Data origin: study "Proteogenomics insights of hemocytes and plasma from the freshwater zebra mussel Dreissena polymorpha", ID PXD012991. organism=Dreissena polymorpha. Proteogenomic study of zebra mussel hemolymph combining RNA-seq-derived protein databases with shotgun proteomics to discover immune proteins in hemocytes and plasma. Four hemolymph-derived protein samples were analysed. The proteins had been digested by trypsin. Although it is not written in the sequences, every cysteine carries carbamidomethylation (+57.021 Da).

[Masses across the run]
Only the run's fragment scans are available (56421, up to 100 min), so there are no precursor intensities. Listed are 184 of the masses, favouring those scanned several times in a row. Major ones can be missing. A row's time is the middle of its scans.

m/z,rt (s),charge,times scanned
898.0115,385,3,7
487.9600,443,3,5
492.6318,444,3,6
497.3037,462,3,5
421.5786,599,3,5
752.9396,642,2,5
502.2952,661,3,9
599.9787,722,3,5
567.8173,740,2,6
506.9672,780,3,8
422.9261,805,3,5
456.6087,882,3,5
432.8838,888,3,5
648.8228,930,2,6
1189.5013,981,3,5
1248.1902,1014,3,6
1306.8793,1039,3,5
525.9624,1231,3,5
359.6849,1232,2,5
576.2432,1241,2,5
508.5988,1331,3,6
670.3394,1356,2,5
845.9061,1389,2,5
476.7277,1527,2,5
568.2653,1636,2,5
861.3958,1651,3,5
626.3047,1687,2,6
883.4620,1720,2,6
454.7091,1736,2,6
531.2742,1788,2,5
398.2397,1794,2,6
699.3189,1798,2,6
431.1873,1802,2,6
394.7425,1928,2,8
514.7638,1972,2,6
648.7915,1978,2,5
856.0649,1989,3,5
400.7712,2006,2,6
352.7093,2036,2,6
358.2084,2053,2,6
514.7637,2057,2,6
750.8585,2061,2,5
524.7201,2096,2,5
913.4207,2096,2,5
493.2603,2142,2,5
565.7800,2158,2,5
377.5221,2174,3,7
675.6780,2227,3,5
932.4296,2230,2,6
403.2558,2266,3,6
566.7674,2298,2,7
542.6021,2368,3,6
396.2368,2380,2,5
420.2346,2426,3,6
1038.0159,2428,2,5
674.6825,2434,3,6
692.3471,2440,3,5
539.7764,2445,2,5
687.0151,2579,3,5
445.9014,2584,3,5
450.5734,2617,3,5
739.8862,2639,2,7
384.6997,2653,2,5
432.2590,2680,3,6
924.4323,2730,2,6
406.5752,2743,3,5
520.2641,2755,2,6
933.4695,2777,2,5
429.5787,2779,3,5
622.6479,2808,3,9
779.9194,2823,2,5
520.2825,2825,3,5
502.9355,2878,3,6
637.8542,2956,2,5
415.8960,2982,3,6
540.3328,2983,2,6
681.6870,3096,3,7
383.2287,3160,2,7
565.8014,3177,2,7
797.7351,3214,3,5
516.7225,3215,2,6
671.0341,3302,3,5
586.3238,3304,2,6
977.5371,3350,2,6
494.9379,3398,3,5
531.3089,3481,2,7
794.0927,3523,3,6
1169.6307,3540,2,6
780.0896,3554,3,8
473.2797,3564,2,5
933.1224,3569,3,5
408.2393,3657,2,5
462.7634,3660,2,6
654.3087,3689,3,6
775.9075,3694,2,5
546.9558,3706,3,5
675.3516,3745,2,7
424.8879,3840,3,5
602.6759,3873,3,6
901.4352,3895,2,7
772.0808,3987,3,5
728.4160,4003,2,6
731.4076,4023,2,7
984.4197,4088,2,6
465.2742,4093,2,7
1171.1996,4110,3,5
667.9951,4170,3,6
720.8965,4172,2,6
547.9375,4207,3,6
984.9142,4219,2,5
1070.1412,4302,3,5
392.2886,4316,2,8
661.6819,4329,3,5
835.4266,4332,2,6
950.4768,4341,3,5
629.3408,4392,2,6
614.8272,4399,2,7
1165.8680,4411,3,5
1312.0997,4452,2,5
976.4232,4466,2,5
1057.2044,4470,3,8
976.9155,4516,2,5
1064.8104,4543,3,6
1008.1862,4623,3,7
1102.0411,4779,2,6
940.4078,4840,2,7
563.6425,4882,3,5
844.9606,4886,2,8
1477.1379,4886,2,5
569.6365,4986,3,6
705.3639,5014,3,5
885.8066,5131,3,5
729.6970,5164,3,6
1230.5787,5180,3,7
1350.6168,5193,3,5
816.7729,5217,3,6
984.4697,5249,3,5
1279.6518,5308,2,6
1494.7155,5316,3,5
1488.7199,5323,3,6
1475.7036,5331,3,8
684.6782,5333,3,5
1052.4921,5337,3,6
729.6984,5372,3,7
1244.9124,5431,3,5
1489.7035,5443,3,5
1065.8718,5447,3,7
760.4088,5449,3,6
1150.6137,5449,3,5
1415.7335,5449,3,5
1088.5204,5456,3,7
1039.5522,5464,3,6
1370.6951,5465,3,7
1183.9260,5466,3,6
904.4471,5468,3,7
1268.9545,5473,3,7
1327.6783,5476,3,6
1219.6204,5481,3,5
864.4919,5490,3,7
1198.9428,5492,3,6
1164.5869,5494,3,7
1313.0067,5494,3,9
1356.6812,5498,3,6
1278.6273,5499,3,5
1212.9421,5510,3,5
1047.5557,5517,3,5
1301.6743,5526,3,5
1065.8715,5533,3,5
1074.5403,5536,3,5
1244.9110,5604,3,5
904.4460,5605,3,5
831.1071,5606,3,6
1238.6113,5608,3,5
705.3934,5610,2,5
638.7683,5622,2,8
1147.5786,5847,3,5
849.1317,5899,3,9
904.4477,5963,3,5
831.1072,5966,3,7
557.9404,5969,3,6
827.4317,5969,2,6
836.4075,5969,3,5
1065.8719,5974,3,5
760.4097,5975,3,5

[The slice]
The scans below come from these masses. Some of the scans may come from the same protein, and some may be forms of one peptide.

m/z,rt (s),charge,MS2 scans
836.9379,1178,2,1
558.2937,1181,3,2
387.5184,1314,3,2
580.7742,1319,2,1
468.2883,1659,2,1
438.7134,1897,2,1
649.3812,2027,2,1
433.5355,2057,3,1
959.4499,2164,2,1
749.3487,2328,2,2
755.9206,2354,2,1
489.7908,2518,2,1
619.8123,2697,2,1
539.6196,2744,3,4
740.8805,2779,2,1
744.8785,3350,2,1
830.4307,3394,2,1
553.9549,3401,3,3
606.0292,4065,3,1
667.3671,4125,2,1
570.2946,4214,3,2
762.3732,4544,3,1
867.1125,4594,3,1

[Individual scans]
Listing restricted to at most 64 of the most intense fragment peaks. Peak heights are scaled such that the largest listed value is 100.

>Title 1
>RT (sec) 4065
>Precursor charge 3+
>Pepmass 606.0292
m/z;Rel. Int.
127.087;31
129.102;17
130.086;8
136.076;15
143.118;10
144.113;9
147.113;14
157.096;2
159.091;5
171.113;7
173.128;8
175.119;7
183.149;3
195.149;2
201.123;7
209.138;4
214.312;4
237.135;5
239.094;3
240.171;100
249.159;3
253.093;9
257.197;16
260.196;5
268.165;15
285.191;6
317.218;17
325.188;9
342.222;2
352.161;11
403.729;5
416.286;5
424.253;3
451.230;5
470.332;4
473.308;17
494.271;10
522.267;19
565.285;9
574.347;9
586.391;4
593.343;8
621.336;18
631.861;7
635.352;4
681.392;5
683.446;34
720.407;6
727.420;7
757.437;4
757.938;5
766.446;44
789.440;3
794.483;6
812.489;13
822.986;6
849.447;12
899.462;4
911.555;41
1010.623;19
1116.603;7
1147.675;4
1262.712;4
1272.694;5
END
Peptide call: K(carb)IGLVDHVVEPIGVGIK
Conf.: 90%
Peak identities:
766.45  y15^2
911.56  y9
683.45  y7
1010.62  y10
317.22  y3
129.10  y1-H2O
473.31  y5
257.20  a2
268.17  b2-NH3
147.11  y1
812.49  y8
352.16  internal VDH
143.12  internal IG-CO
574.35  y11^2
253.09  internal DH
144.11  a1
325.19  b3-NH3
130.09  y1-NH3
631.86  y12^2
171.11  internal IG
1116.60  b10-NH3
794.48  y8-H2O
285.19  b2
822.99  y16^2
681.39  y13^2
451.23  internal VDHV
403.73  b7^2
260.20  y2
237.14  internal HV
416.29  y4
757.94  y15-NH3^2
1147.68  y11
1262.71  y12
209.14  internal HV-CO
586.39  y6
757.44  y15-H2O^2
424.25  internal PIGVG
342.22  y7^2
157.10  internal GV

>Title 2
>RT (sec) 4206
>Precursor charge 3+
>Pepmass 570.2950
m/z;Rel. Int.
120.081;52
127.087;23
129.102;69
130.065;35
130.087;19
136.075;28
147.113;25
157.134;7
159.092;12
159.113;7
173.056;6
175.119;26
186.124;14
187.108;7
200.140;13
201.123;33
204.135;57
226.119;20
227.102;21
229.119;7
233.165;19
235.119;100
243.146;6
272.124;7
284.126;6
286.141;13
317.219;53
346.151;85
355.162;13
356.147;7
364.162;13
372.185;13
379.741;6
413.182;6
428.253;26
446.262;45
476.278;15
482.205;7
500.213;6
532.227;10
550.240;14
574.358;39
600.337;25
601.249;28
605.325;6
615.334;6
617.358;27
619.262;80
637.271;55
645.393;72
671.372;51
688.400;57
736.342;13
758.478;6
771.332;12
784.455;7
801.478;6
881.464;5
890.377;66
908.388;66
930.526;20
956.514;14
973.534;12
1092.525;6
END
Peptide call: HPEWSVGDIAK(carb)ELGK
Conf.: 90%
Peak identities:
235.12  b2
346.15  b3-H2O
619.26  b5-H2O
129.10  y1-H2O
890.38  b8-H2O
908.39  b8
688.40  y6
204.14  y2
637.27  b5
317.22  y3
671.37  y6-NH3
446.26  y4
201.12  internal DI-CO
617.36  y5
428.25  y4-H2O
600.34  y5-NH3
147.11  y1
227.10  internal PE
130.09  y1-NH3
956.51  y9-NH3
186.12  y2-H2O
550.24  b4
364.16  b3
286.14  internal GDI
736.34  b6
372.19  internal AK(carb)E
159.09  immonium W
973.53  y9
532.23  b4-H2O
187.11  y2-NH3
272.12  internal VGD
159.11  y3^2
229.12  internal DI
784.46  y7-NH3
243.15  internal AK(carb)
413.18  internal PEW
500.21  internal PEWS
173.06  internal GD
801.48  y7

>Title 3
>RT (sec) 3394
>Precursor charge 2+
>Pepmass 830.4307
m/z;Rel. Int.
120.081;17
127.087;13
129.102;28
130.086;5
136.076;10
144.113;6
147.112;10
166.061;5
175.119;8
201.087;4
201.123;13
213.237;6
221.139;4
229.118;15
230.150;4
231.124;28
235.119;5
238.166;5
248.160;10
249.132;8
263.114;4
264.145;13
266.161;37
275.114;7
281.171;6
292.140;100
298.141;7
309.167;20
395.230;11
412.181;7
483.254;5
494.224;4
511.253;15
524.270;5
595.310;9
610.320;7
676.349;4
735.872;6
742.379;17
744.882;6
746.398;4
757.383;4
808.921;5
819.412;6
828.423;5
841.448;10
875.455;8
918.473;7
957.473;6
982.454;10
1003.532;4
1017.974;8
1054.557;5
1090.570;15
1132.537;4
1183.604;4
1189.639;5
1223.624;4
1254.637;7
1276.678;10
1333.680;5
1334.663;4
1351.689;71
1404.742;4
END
Peptide call: K(carb)HPAENVVFAEFTK
Conf.: 90%
Peak identities:
292.14  b2-NH3
1351.69  y12
129.10  y1-H2O
309.17  b2
742.38  y6
120.08  immonium F
511.25  internal PAENV
395.23  y3
841.45  y7
248.16  y2
147.11  y1
595.31  y5
918.47  b8
412.18  internal PAEN
1254.64  y11
610.32  internal PAENVV
298.14  internal PAE
819.41  b7
281.17  a2
744.88  y13^2
735.87  y13-H2O^2
144.11  a1
1054.56  y9
235.12  internal HP
130.09  y1-NH3
524.27  y4
1333.68  y12-H2O
201.09  internal AE
1183.60  y10
676.35  y12^2
1334.66  y12-NH3
757.38  b13^2
230.15  y2-H2O

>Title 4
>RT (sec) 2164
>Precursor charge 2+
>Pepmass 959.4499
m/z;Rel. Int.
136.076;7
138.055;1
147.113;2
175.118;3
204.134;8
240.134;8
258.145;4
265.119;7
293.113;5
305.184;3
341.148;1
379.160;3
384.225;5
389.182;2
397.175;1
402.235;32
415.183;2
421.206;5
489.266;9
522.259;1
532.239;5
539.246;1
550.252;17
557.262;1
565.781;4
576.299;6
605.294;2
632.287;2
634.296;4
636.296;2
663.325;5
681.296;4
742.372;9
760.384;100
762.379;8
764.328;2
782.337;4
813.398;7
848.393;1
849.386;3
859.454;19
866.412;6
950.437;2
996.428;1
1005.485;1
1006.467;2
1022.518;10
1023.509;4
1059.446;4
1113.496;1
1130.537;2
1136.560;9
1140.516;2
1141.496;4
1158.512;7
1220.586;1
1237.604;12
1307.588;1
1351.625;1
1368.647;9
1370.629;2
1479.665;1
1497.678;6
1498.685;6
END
Peptide call: YEKEMTNYVPSSSPTGK
Conf.: 99%
Peak identities:
760.38  y8
402.24  y4
859.45  y9
550.25  b4
1237.60  y12
1022.52  y10
1368.65  y13
1136.56  y11
489.27  y5
742.37  y8-H2O
240.13  internal EK-H2O
204.13  y2
265.12  a2
136.08  immonium Y
813.40  y15^2
1158.51  b9
1498.69  y14 iso1
1497.68  y14
576.30  y6
532.24  b4-H2O
384.23  y4-H2O
293.11  b2
663.33  y7
421.21  b3
258.15  internal EK
1059.45  b8
782.34  b6
681.30  b5
1141.50  b9-NH3
305.18  y3
379.16  internal TNY
1140.52  b9-H2O
147.11  y1
389.18  internal KEM
764.33  b6-H2O
950.44  parent-H2O^2
1479.67  y14-H2O
522.26  a4
1005.49  y10-NH3
1220.59  y12-NH3
1351.63  y13-NH3

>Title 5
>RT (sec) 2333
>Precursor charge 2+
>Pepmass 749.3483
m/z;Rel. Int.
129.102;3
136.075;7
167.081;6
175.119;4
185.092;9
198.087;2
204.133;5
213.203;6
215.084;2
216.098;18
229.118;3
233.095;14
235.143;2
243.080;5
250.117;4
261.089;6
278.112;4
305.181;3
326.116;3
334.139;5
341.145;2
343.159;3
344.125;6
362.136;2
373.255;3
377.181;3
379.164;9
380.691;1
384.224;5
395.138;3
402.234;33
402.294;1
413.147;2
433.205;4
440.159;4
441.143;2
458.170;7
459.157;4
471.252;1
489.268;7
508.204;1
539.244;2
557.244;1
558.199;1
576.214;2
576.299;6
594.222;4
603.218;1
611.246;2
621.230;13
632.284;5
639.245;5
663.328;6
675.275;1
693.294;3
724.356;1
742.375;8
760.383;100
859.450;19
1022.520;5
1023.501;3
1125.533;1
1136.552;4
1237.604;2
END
Against scan 4, this peptide measures about 420.20 Da lighter. The peaks in common include that scan's y5, y6, y7, y8, y9, y10, y11 and y12. Moved by the same mass: that scan's b5 to 261.09 (b2 here), b6 to 362.14 (b3 here), b8 to 639.25 (b5 here).
Peptide call: EMTNYVPSSSPTGK
Conf.: 99%
Peak identities:
760.38  y8
402.23  y4
859.45  y9
216.10  internal TN
233.10  a2
621.23  b5-H2O
379.16  internal TNY
185.09  internal PS
742.38  y8-H2O
136.08  immonium Y
458.17  b4-H2O
489.27  y5
663.33  y7
167.08  internal PS-H2O
344.13  b3-H2O
261.09  b2
576.30  y6
334.14  a3
204.13  y2
1022.52  y10
384.22  y4-H2O
243.08  b2-H2O
639.25  b5
1136.55  y11
278.11  internal NY
459.16  b4-NH3
250.12  internal NY-CO
129.10  y1-H2O
377.18  internal NYV
305.18  y3
343.16  internal SPTG
611.25  a5
198.09  internal TN-H2O
1237.60  y12
362.14  b3
380.69  y8^2
471.25  y5-H2O

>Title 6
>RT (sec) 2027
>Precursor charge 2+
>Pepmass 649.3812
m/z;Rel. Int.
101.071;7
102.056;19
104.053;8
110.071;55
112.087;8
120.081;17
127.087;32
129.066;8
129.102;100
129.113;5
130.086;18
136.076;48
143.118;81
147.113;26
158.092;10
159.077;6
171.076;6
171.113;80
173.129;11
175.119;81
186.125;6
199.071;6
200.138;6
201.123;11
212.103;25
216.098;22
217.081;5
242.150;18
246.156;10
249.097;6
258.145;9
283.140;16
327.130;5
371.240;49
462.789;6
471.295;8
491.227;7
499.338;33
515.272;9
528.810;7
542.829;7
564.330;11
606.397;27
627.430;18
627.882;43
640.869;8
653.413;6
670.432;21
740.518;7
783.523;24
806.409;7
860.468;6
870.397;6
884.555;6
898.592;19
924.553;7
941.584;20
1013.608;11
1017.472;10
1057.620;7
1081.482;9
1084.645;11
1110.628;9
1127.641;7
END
Peptide call: GLADGTIK(carb)KPVR
Conf.: 85%
Peak identities:
175.12  y1
143.12  a2
171.11  b2
371.24  y3
499.34  y4
783.52  y6
670.43  y5
941.58  y8
242.15  b3
564.33  y10^2
158.09  y1-NH3
1110.63  y10-NH3
471.30  y8^2
640.87  parent-NH3^2
112.09  immonium R-NH3
924.55  y8-NH3
1127.64  y10
528.81  y9^2
159.08  internal GT
462.79  y8-NH3^2
884.56  y7
653.41  y5-NH3
129.11  immonium R

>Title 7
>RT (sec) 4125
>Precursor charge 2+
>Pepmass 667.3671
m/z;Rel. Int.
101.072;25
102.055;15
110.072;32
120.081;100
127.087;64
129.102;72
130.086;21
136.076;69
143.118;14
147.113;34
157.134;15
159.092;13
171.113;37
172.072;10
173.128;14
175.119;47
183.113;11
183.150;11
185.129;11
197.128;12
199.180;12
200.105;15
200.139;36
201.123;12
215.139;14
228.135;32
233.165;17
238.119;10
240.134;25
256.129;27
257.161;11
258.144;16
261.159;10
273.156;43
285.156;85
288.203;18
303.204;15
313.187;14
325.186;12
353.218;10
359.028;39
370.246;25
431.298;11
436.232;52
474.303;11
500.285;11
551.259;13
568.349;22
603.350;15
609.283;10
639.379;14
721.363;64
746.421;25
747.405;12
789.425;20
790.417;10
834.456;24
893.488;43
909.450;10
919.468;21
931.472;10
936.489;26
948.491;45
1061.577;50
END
Peptide call: LGNIFWEK(carb)GVK
Conf.: 90%
Peak identities:
120.08  immonium F
285.16  b3
129.10  y1-H2O
171.11  b2
147.11  y1
936.49  y7
919.47  y7-NH3
130.09  y1-NH3
789.43  y6
303.20  y3
102.06  immonium E
603.35  y5
143.12  a2
159.09  immonium W
257.16  a3
474.30  y4

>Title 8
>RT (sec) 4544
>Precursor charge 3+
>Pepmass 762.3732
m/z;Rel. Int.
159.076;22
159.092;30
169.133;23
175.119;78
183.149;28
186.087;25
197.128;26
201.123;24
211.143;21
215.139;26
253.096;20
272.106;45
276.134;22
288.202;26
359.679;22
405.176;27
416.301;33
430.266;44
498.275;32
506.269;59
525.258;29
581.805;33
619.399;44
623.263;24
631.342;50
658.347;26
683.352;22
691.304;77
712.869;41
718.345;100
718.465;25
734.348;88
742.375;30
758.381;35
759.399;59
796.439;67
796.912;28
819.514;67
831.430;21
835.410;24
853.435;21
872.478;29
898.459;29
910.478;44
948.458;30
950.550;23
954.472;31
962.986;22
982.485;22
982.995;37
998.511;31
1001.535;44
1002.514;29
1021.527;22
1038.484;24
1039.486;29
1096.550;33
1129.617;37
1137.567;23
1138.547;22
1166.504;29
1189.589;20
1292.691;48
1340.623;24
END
Peptide call: GTMAEFQEVYKEITNNPSVK
Conf.: 99%
Peak identities:
759.40  y7
1292.69  y11
272.11  b3-H2O
430.27  y4
1001.54  y9
1129.62  y10
954.47  y16-NH3^2
998.51  y17^2
742.38  y7-NH3
898.46  y15^2
872.48  y8
405.18  internal EFQ
658.35  y6
159.08  b2
962.99  y16^2

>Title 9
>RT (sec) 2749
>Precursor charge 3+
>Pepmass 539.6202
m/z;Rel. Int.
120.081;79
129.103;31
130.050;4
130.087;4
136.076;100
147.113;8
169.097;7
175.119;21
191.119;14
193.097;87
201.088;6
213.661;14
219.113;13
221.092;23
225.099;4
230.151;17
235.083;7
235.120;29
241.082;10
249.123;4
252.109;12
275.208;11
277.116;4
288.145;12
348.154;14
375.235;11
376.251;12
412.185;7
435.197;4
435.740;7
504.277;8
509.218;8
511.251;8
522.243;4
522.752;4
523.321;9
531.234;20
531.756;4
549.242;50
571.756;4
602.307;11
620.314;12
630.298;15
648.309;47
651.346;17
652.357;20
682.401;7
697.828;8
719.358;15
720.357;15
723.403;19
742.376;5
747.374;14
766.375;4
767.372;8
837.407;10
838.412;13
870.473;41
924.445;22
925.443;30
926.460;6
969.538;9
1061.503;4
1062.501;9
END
Peptide call: HPAENVVFAEFTKK
Conf.: 99%
Peak identities:
120.08  immonium F
549.24  b5
648.31  b6
870.47  y7
129.10  y1-H2O
235.12  b2
652.36  y5
531.23  b5-H2O
723.40  y6
630.30  b6-H2O
747.37  b7
348.15  internal FAE
288.15  b3-H2O
376.25  y3
620.31  a6
275.21  y2
969.54  y8
523.32  y4
147.11  y1
511.25  internal PAENV
412.19  internal PAEN
435.74  y7^2
435.20  b4
130.09  y1-NH3
Likely interfering peptide: GYAFNHSADFETVR [z=3] - y1 175.12, b2 221.09, y3 375.24, y4 504.28, y5 651.35, y6 766.38, y7 837.41, y8 924.45, y9 1061.50

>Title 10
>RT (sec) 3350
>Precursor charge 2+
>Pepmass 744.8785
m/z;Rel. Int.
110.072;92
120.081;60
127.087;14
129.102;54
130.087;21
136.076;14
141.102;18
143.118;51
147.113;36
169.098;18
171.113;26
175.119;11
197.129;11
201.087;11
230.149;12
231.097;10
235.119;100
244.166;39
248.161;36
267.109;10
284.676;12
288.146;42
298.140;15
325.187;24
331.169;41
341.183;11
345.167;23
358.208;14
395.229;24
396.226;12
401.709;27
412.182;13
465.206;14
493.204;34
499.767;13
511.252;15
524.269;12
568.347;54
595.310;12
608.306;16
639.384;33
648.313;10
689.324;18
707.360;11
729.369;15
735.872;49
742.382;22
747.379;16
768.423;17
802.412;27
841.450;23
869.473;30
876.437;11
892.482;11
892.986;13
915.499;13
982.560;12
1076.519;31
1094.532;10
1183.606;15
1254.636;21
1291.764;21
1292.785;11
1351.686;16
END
Relative to scan 9, this peptide measures about 128.10 Da lighter. Shared peaks include scan 9's b2, b6, b7 and y1. Moved by the same mass: that scan's y3 to 248.16 (y2 here), y4 to 395.23 (y3 here), y5 to 524.27 (y4 here), y6 to 595.31 (y5 here), y7 to 742.38 (y6 here).
Peptide call: HPAENVVFAEFTK
Conf.: 99%
Peak identities:
235.12  b2
110.07  immonium H
120.08  immonium F
129.10  y1-H2O
735.87  parent-H2O^2
288.15  b3-H2O
248.16  y2
147.11  y1
1076.52  b10-H2O
395.23  y3
841.45  y7
742.38  y6
1254.64  y11
130.09  y1-NH3
141.10  internal PA-CO
169.10  internal PA
1351.69  y12
747.38  b7
511.25  internal PAENV
298.14  internal PAE
729.37  b7-H2O
1183.61  y10
412.18  internal PAEN
524.27  y4
595.31  y5
230.15  y2-H2O
201.09  internal AE
876.44  b8-H2O
1094.53  b10
648.31  b6

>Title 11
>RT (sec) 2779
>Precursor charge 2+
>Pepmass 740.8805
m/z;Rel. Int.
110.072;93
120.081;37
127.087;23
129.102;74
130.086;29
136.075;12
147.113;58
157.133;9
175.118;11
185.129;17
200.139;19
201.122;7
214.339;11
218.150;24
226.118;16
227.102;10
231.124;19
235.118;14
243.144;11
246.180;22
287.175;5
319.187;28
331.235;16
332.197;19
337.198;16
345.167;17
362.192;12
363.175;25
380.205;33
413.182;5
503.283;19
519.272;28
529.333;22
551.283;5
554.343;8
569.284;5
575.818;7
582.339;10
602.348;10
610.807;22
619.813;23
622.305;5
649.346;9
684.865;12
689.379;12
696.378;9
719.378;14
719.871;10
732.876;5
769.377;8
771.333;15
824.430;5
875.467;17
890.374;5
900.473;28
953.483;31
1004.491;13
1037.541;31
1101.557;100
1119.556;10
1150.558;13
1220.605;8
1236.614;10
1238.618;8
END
Peptide call: AK(carb)HPEWSVGDIAK
Conf.: 55%
Lower-ranked matches: (carb)-AKHPEWSVGDIAK (35%)
The site of the modification is ambiguous.
Peak identities (first sequence):
1101.56  y10
110.07  immonium H
129.10  y1-H2O
147.11  y1
380.21  b3
130.09  y1-NH3
363.18  b3-NH3
218.15  y2
619.81  y11^2
610.81  y11-H2O^2
503.28  y5
200.14  y2-H2O
875.47  y8
185.13  internal IA
226.12  b2-NH3
331.24  y3
235.12  internal HP
689.38  y7
362.19  b3-H2O
243.14  b2
602.35  y6
227.10  internal PE
157.13  internal IA-CO
1238.62  y11
1220.61  y11-H2O
201.12  y2-NH3
413.18  internal PEW
551.28  y10^2

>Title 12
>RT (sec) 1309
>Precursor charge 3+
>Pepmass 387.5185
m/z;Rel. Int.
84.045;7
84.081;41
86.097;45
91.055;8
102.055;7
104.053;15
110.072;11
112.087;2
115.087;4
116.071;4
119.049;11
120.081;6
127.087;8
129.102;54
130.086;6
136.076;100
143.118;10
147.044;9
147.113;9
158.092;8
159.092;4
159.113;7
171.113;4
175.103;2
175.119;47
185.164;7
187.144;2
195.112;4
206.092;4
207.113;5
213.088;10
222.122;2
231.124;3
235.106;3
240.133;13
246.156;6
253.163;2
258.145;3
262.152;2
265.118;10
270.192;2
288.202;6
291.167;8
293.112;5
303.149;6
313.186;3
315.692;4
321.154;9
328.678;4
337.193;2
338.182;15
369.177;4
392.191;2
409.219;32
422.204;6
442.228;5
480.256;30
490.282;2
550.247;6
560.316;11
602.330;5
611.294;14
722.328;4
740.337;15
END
Peptide call: YEKEMAAYR
Conf.: 99%
Peak identities:
136.08  immonium Y
175.12  y1
84.08  immonium K-NH3
409.22  y3
480.26  y4
338.18  y2
740.34  y6
104.05  immonium M
611.29  y5
240.13  internal EK-H2O
265.12  a2
321.15  y2-NH3
158.09  y1-NH3
84.05  immonium E-H2O
102.06  immonium E
550.25  b4
207.11  internal AY-CO
293.11  b2
722.33  y6-H2O
235.11  internal AY
258.15  internal EK
112.09  immonium R-NH3
392.19  y3-NH3

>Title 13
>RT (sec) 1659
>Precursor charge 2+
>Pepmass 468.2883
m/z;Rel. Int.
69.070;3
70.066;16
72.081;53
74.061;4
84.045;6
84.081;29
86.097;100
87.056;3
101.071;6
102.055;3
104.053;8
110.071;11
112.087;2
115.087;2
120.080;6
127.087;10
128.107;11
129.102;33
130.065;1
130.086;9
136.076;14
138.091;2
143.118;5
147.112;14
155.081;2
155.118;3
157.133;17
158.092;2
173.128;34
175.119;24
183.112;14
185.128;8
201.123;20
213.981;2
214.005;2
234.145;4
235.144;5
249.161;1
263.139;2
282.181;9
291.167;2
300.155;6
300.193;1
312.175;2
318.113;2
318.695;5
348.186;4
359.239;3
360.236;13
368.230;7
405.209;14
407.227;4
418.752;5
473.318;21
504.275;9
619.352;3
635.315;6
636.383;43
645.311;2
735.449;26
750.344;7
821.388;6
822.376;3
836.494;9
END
Peptide call: VTVYLGKR
Conf.: 99%
Peak identities:
86.10  immonium L/I
72.08  immonium V
636.38  y5
173.13  a2
84.08  immonium K-NH3
735.45  y6
175.12  y1
473.32  y4
201.12  b2
136.08  immonium Y
183.11  b2-H2O
360.24  y3
282.18  b3-H2O
836.49  y7
368.23  y6^2
235.14  internal VY-CO
418.75  y7^2
318.70  y5^2
74.06  immonium T
619.35  y5-NH3
158.09  y1-NH3
263.14  internal VY
112.09  immonium R-NH3
300.19  b3

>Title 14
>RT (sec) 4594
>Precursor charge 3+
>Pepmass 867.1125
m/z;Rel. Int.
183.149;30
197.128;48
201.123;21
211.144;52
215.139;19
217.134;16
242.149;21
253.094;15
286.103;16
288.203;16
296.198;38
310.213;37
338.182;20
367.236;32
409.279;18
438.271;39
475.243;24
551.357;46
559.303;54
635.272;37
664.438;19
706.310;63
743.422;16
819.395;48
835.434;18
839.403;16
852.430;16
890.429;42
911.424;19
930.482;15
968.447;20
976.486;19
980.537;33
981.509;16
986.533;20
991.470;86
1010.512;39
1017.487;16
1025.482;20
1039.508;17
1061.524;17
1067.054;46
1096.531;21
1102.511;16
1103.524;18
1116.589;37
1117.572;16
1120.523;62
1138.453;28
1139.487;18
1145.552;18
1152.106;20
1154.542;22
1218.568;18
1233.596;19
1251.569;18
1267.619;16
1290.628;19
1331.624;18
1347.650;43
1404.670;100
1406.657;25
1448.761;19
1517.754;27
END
Peptide call: IPVVAAINGSCLGGGLETALACHYR
Conf.: 99%
Peak identities:
1404.67  y13
991.47  y8
706.31  y5
1120.52  y9
211.14  b2
197.13  internal PV
819.40  y6
551.36  b6
1347.65  y12
890.43  y7
438.27  internal PVVAA
296.20  internal PVV
635.27  y4
310.21  b3
367.24  internal PVVA
183.15  a2
1517.75  y14
475.24  y3
242.15  internal VAA
338.18  y2
968.45  y18^2
1233.60  y10
911.42  y17^2
1290.63  y11
664.44  b7
409.28  b4
1145.55  y22^2
839.40  y15^2
1102.51  y9-H2O

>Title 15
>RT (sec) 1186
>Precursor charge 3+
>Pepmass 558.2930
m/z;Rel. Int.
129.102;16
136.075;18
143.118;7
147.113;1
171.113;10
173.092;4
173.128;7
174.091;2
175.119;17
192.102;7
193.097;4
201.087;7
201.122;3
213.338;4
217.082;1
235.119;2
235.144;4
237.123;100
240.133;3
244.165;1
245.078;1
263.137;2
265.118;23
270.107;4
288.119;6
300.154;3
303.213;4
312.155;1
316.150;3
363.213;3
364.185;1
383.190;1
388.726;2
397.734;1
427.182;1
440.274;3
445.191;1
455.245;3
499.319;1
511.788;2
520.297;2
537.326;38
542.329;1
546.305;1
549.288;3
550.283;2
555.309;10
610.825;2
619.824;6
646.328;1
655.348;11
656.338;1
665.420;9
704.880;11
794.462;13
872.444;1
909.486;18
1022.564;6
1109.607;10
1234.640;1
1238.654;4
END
Peptide call: TYVAESLDEKPHKR
Conf.: 99%
Peak identities:
237.12  a2
537.33  y4
265.12  b2
136.08  immonium Y
909.49  y7
175.12  y1
794.46  y6
655.35  y11^2
704.88  y12^2
555.31  y9^2
171.11  internal VA
1109.61  y9
665.42  y5
143.12  internal VA-CO
173.13  internal SL-CO
201.09  internal AE
619.82  y10^2
288.12  internal AES
1022.56  y8
303.21  y2
235.14  internal YV-CO
270.11  internal AES-H2O
173.09  internal AE-CO
1238.65  y10
455.25  y7^2
300.15  internal VAE
363.21  internal KPH
201.12  internal SL
316.15  internal SLD
440.27  y3
610.83  y10-H2O^2
263.14  internal YV
235.12  internal PH
511.79  y8^2
388.73  y6-H2O^2
520.30  y4-NH3
245.08  internal DE
397.73  y6^2
546.31  y9-H2O^2
217.08  internal ES
364.19  b3
445.19  internal ESLD

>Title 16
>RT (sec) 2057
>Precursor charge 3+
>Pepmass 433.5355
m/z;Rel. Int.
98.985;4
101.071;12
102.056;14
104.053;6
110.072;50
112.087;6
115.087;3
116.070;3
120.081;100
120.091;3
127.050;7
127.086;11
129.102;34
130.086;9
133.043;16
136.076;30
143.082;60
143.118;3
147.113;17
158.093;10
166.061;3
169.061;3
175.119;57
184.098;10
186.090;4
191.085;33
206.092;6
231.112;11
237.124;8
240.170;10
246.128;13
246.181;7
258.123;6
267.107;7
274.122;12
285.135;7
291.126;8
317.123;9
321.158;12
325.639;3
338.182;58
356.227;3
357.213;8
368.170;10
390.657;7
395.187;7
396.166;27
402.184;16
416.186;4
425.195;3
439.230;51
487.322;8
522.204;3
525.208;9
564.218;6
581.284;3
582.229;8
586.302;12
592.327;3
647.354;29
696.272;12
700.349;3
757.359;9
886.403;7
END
Peptide call: QFHEGNFTYR
Conf.: 99%
Peak identities:
120.08  immonium F
338.18  y2
175.12  y1
439.23  y3
110.07  immonium H
136.08  immonium Y
396.17  b3-NH3
102.06  immonium E
696.27  b6-NH3
101.07  a1
321.16  y2-NH3
586.30  y4
158.09  y1-NH3
757.36  y6
525.21  b4-NH3
582.23  b5-NH3
291.13  b5-H2O^2
395.19  b3-H2O
267.11  internal HE
886.40  y7
285.14  y4-NH3^2
112.09  immonium R-NH3
258.12  b2-H2O
700.35  y5

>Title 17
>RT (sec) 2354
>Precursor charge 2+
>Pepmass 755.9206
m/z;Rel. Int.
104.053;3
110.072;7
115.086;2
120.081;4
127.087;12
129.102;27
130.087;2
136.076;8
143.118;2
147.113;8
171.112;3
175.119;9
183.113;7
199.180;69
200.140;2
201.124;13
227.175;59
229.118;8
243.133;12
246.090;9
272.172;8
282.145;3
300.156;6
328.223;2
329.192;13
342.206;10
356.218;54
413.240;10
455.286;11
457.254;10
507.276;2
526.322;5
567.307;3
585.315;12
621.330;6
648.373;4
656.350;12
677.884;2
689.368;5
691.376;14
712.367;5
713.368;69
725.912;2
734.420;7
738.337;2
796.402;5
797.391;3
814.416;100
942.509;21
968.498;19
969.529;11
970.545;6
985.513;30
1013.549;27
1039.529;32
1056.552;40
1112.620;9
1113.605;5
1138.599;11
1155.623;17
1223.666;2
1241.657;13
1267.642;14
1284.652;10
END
Peptide call: IIEVAK(carb)TGAQQGPR
Conf.: 90%
Peak identities:
814.42  y8
713.37  y7
199.18  a2
227.18  b2
356.22  b3
1056.55  y10
1039.53  y10-NH3
985.51  y9
968.50  y9-NH3
1155.62  y11
1267.64  y12-NH3
329.19  y3
201.12  internal EV-CO
243.13  internal IE
656.35  y6
585.32  y5
1138.60  y11-NH3
455.29  b4
413.24  internal IEVA
1284.65  y12
457.25  y4
175.12  y1
272.17  y2
229.12  internal EV
300.16  internal EVA
526.32  b5
796.40  y8-H2O
282.15  internal EVA-H2O
171.11  internal VA
797.39  y8-NH3
143.12  internal VA-CO
328.22  a3

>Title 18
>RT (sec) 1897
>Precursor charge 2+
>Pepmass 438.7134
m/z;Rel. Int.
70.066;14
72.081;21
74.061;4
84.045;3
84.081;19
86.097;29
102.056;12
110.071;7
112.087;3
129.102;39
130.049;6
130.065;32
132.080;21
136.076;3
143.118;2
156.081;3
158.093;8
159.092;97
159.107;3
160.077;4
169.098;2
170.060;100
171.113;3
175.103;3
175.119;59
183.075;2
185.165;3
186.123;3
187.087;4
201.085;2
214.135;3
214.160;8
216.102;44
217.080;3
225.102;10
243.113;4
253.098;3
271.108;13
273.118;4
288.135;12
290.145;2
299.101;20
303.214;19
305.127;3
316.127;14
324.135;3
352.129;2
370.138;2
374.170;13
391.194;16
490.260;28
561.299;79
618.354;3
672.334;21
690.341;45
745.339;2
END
Peptide call: WEAVTDR
Conf.: 99%
Peak identities:
159.09  immonium W
561.30  y5
175.12  y1
690.34  y6
490.26  y4
72.08  immonium V
672.33  y6-H2O
391.19  y3
316.13  b2
374.17  y3-NH3
288.14  a2
102.06  immonium E
158.09  y1-NH3
273.12  y2-NH3
74.06  immonium T
217.08  internal TD
112.09  immonium R-NH3
171.11  internal AV
84.05  immonium E-H2O
290.15  y2
201.09  internal EA
143.12  internal AV-CO
183.08  internal EA-H2O

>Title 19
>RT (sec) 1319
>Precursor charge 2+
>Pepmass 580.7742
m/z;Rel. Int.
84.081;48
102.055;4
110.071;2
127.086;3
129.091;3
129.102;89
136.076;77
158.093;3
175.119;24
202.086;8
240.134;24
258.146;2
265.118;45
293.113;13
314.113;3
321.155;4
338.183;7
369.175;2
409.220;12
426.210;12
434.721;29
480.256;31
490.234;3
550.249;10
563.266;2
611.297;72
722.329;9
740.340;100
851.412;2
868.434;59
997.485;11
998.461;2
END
The same neutral mass as scan 12, at another charge and at about the same time. Shared peaks include scan 12's b2, b4, y1, y2, y3, y4, y5 and y6.
Peptide call: YEKEMAAYR
Conf.: 99%
Peak identities:
740.34  y6
136.08  immonium Y
611.30  y5
868.43  y7
84.08  immonium K-NH3
265.12  a2
480.26  y4
434.72  y7^2
240.13  internal EK-H2O
175.12  y1
293.11  b2
409.22  y3
426.21  y7-NH3^2
997.49  y8
550.25  b4
722.33  y6-H2O
338.18  y2
102.06  immonium E
321.16  y2-NH3
158.09  y1-NH3
490.23  y8-H2O^2
851.41  y7-NH3
258.15  internal EK

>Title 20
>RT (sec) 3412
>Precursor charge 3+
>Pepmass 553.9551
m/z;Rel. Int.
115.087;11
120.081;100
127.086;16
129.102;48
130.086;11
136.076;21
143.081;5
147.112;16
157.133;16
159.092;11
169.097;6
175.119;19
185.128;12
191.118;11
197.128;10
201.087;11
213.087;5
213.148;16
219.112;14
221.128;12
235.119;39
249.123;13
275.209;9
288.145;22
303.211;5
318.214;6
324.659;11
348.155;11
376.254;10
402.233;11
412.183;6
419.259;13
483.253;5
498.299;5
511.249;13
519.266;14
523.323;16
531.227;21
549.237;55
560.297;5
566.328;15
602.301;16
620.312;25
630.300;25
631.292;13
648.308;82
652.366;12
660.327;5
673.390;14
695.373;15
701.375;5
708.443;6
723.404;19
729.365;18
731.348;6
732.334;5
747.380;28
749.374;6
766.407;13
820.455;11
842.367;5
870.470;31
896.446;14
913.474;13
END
Against scan 9, the neutral mass is about 43.00 Da heavier. The peaks in common include scan 9's b2, b5, b6, b7 and y1. Moved by the same mass: scan 9's y2 to 318.21, y3 to 419.26, y4 to 566.33, y5 to 695.37, y6 to 766.41.
Peptide call: HPAENVVFAEFTK(carb)K
Conf.: 90%
Peak identities:
120.08  immonium F
648.31  b6
549.24  b5
129.10  y1-H2O
235.12  b2
747.38  b7
620.31  a6
630.30  b6-H2O
288.15  b3-H2O
531.23  b5-H2O
729.37  b7-H2O
147.11  y1
695.37  y5
566.33  y4
896.45  y7-NH3
219.11  internal FA
913.47  y7
249.12  internal FT
631.29  b6-NH3
511.25  internal PAENV
766.41  y6
419.26  y3
221.13  internal FT-CO
191.12  internal FA-CO
201.09  internal AE
348.16  internal FAE
402.23  y3-NH3
130.09  y1-NH3
324.66  b6^2
412.18  internal PAEN
749.37  y6-NH3
318.21  y2
169.10  internal PA
483.25  b9^2

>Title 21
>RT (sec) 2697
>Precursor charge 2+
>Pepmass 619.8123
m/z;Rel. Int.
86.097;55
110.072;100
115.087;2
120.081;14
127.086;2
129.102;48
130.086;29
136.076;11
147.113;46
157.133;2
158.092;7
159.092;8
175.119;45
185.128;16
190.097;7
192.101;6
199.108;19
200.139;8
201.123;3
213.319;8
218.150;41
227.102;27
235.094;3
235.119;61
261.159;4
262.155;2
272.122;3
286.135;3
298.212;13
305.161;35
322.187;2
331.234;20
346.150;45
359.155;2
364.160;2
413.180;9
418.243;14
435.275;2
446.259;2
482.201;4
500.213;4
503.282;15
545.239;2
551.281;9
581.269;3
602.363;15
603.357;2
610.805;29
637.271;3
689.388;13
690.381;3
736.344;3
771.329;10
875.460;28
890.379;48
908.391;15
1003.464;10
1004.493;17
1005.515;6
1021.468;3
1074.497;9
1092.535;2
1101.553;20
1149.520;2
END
Compared with scan 2, the neutral mass is about 470.25 Da lighter. The peaks in common include that scan's b2, b3, b5, b6, b8 and y1. Moved by the same mass: scan 2's y6 to 218.15 (y2 here), y7 to 331.23 (y3 here), y9 to 503.28 (y5 here).
Peptide call: HPEWSVGDIAK
Conf.: 99%
Peak identities:
110.07  immonium H
235.12  b2
86.10  immonium L/I
890.38  b8-H2O
129.10  y1-H2O
147.11  y1
346.15  b3-H2O
218.15  y2
610.81  parent-H2O^2
130.09  y1-NH3
875.46  y8
227.10  internal PE
1101.55  y10
331.23  y3
199.11  internal PE-CO
1004.49  y9
185.13  internal IA
503.28  y5
908.39  b8
689.39  y7
1003.46  b9-H2O
551.28  y10^2
1074.50  b10-H2O
413.18  internal PEW
159.09  immonium W
200.14  y2-H2O
500.21  internal PEWS
272.12  internal VGD
736.34  b6
201.12  y2-NH3
637.27  b5
1021.47  b9
157.13  internal IA-CO
364.16  b3
359.16  internal SVGD
446.26  y4

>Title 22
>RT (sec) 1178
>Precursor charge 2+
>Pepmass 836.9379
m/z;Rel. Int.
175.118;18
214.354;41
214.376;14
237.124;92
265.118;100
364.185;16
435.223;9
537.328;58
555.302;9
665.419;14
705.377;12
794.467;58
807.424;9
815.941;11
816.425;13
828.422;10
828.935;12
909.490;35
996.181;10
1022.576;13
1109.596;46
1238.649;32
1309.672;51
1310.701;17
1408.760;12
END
Same neutral mass as scan 15, at another charge and at about the same time. Recurring here: scan 15's y4, y5, y6, y7, y8, y9, y9^2 and y10.
Peptide call: TYVAESLDEKPHKR
Conf.: 99%
Peak identities:
265.12  b2
237.12  a2
794.47  y6
537.33  y4
1309.67  y11
1109.60  y9
909.49  y7
1238.65  y10
175.12  y1
364.19  b3
665.42  y5
1022.58  y8
1408.76  y12
828.42  parent-NH3^2
555.30  y9^2
435.22  b4

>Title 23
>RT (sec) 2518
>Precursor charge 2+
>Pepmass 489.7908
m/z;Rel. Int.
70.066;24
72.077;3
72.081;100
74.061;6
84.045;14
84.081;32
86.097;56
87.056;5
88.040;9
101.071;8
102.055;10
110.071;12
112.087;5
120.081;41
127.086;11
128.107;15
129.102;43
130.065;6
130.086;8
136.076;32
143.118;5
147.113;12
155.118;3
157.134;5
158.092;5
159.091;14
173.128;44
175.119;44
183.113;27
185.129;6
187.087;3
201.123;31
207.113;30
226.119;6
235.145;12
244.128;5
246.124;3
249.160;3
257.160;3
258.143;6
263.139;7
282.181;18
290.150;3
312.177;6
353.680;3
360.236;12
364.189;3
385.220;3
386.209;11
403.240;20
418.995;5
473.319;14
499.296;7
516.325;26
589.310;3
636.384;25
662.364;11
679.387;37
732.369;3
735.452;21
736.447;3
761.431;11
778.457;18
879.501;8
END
Against scan 13, the neutral mass is about 43.00 Da heavier. Recurring here: scan 13's b2 and y1. Shifted by that mass: scan 13's y3 to 403.24, y4 to 516.33, y5 to 679.39, y6 to 778.46, y7 to 879.50.
Peptide call: VTVYLGK(carb)R
Conf.: 90%
Peak identities:
72.08  immonium V
86.10  immonium L/I
175.12  y1
173.13  a2
679.39  y5
136.08  immonium Y
201.12  b2
183.11  b2-H2O
516.33  y4
403.24  y3
778.46  y6
282.18  b3-H2O
235.15  internal VY-CO
761.43  y6-NH3
662.36  y5-NH3
386.21  y3-NH3
879.50  y7
263.14  internal VY
499.30  y4-NH3
74.06  immonium T
158.09  y1-NH3
112.09  immonium R-NH3
364.19  internal TVY

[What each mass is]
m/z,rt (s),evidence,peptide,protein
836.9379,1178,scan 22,TYVAESLDEKPHKR,Arrestin C-terminal-like domain-containing protein (A0A9D4FWQ1)
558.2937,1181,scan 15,TYVAESLDEKPHKR,Arrestin C-terminal-like domain-containing protein (A0A9D4FWQ1)
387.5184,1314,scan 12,YEKEMAAYR,HMG box domain-containing protein (A0A9D4QPJ6)
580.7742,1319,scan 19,YEKEMAAYR,HMG box domain-containing protein (A0A9D4QPJ6)
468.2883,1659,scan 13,VTVYLGKR,Arrestin C-terminal-like domain-containing protein (A0A9D4FWQ1)
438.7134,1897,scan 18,WEAVTDR,HMG box domain-containing protein (A0A9D4QPJ6)
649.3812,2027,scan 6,GLADGTIK(carb)KPVR,"Trifunctional enzyme subunit alpha, mitochondrial (A0A9D3Y5B5)"
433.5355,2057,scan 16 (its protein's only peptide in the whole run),QFHEGNFTYR,Uncharacterized protein (A0A9D4KT91) (rests on one peptide)
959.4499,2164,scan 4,YEKEMTNYVPSSSPTGK,HMG box domain-containing protein (A0A9D4QPJ6)
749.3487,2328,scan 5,EMTNYVPSSSPTGK,HMG box domain-containing protein (A0A9D4QPJ6)
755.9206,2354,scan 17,IIEVAK(carb)TGAQQGPR,"Trifunctional enzyme subunit alpha, mitochondrial (A0A9D3Y5B5)"
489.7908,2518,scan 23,VTVYLGK(carb)R,Arrestin C-terminal-like domain-containing protein (A0A9D4FWQ1)
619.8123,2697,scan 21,HPEWSVGDIAK,HMG box domain-containing protein (A0A9D4QPJ6)
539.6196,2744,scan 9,HPAENVVFAEFTKK,HMG box domain-containing protein (A0A9D4QPJ6)
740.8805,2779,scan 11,AK(carb)HPEWSVGDIAK (site uncertain),HMG box domain-containing protein (A0A9D4QPJ6)
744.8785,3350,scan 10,HPAENVVFAEFTK,HMG box domain-containing protein (A0A9D4QPJ6)
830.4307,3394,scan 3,K(carb)HPAENVVFAEFTK,HMG box domain-containing protein (A0A9D4QPJ6)
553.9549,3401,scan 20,HPAENVVFAEFTK(carb)K,HMG box domain-containing protein (A0A9D4QPJ6)
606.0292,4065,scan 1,K(carb)IGLVDHVVEPIGVGIK,"Trifunctional enzyme subunit alpha, mitochondrial (A0A9D3Y5B5)"
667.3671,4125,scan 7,LGNIFWEK(carb)GVK,"Trifunctional enzyme subunit alpha, mitochondrial (A0A9D3Y5B5)"
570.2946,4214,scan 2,HPEWSVGDIAK(carb)ELGK,HMG box domain-containing protein (A0A9D4QPJ6)
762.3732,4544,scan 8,GTMAEFQEVYKEITNNPSVK,"Trifunctional enzyme subunit alpha, mitochondrial (A0A9D3Y5B5)"
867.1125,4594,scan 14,IPVVAAINGSCLGGGLETALACHYR,"Trifunctional enzyme subunit alpha, mitochondrial (A0A9D3Y5B5)"

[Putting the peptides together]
- Scans 1, 6, 7, 8, 14 and 17: 6 peptides of Trifunctional enzyme subunit alpha, mitochondrial (DPMN_081024, A0A9D3Y5B5). These scans cover residues 70-89, 138-162, 217-233, 253-264, 281-291 and 308-321 of its 767 residues.
- Scans 2, 3, 4, 5, 9, 10, 11, 12, 18, 19, 20 and 21: 10 peptides of HMG box domain-containing protein (DPMN_112028, A0A9D4QPJ6). These scans cover residues 29-43, 70-86, 117-133, 135-141 and 155-163 of its 205 residues.
- Scans 13, 15, 22 and 23: 2 peptides of Arrestin C-terminal-like domain-containing protein (DPMN_134151, A0A9D4FWQ1). These scans cover residues 20-27 and 150-163 of its 419 residues.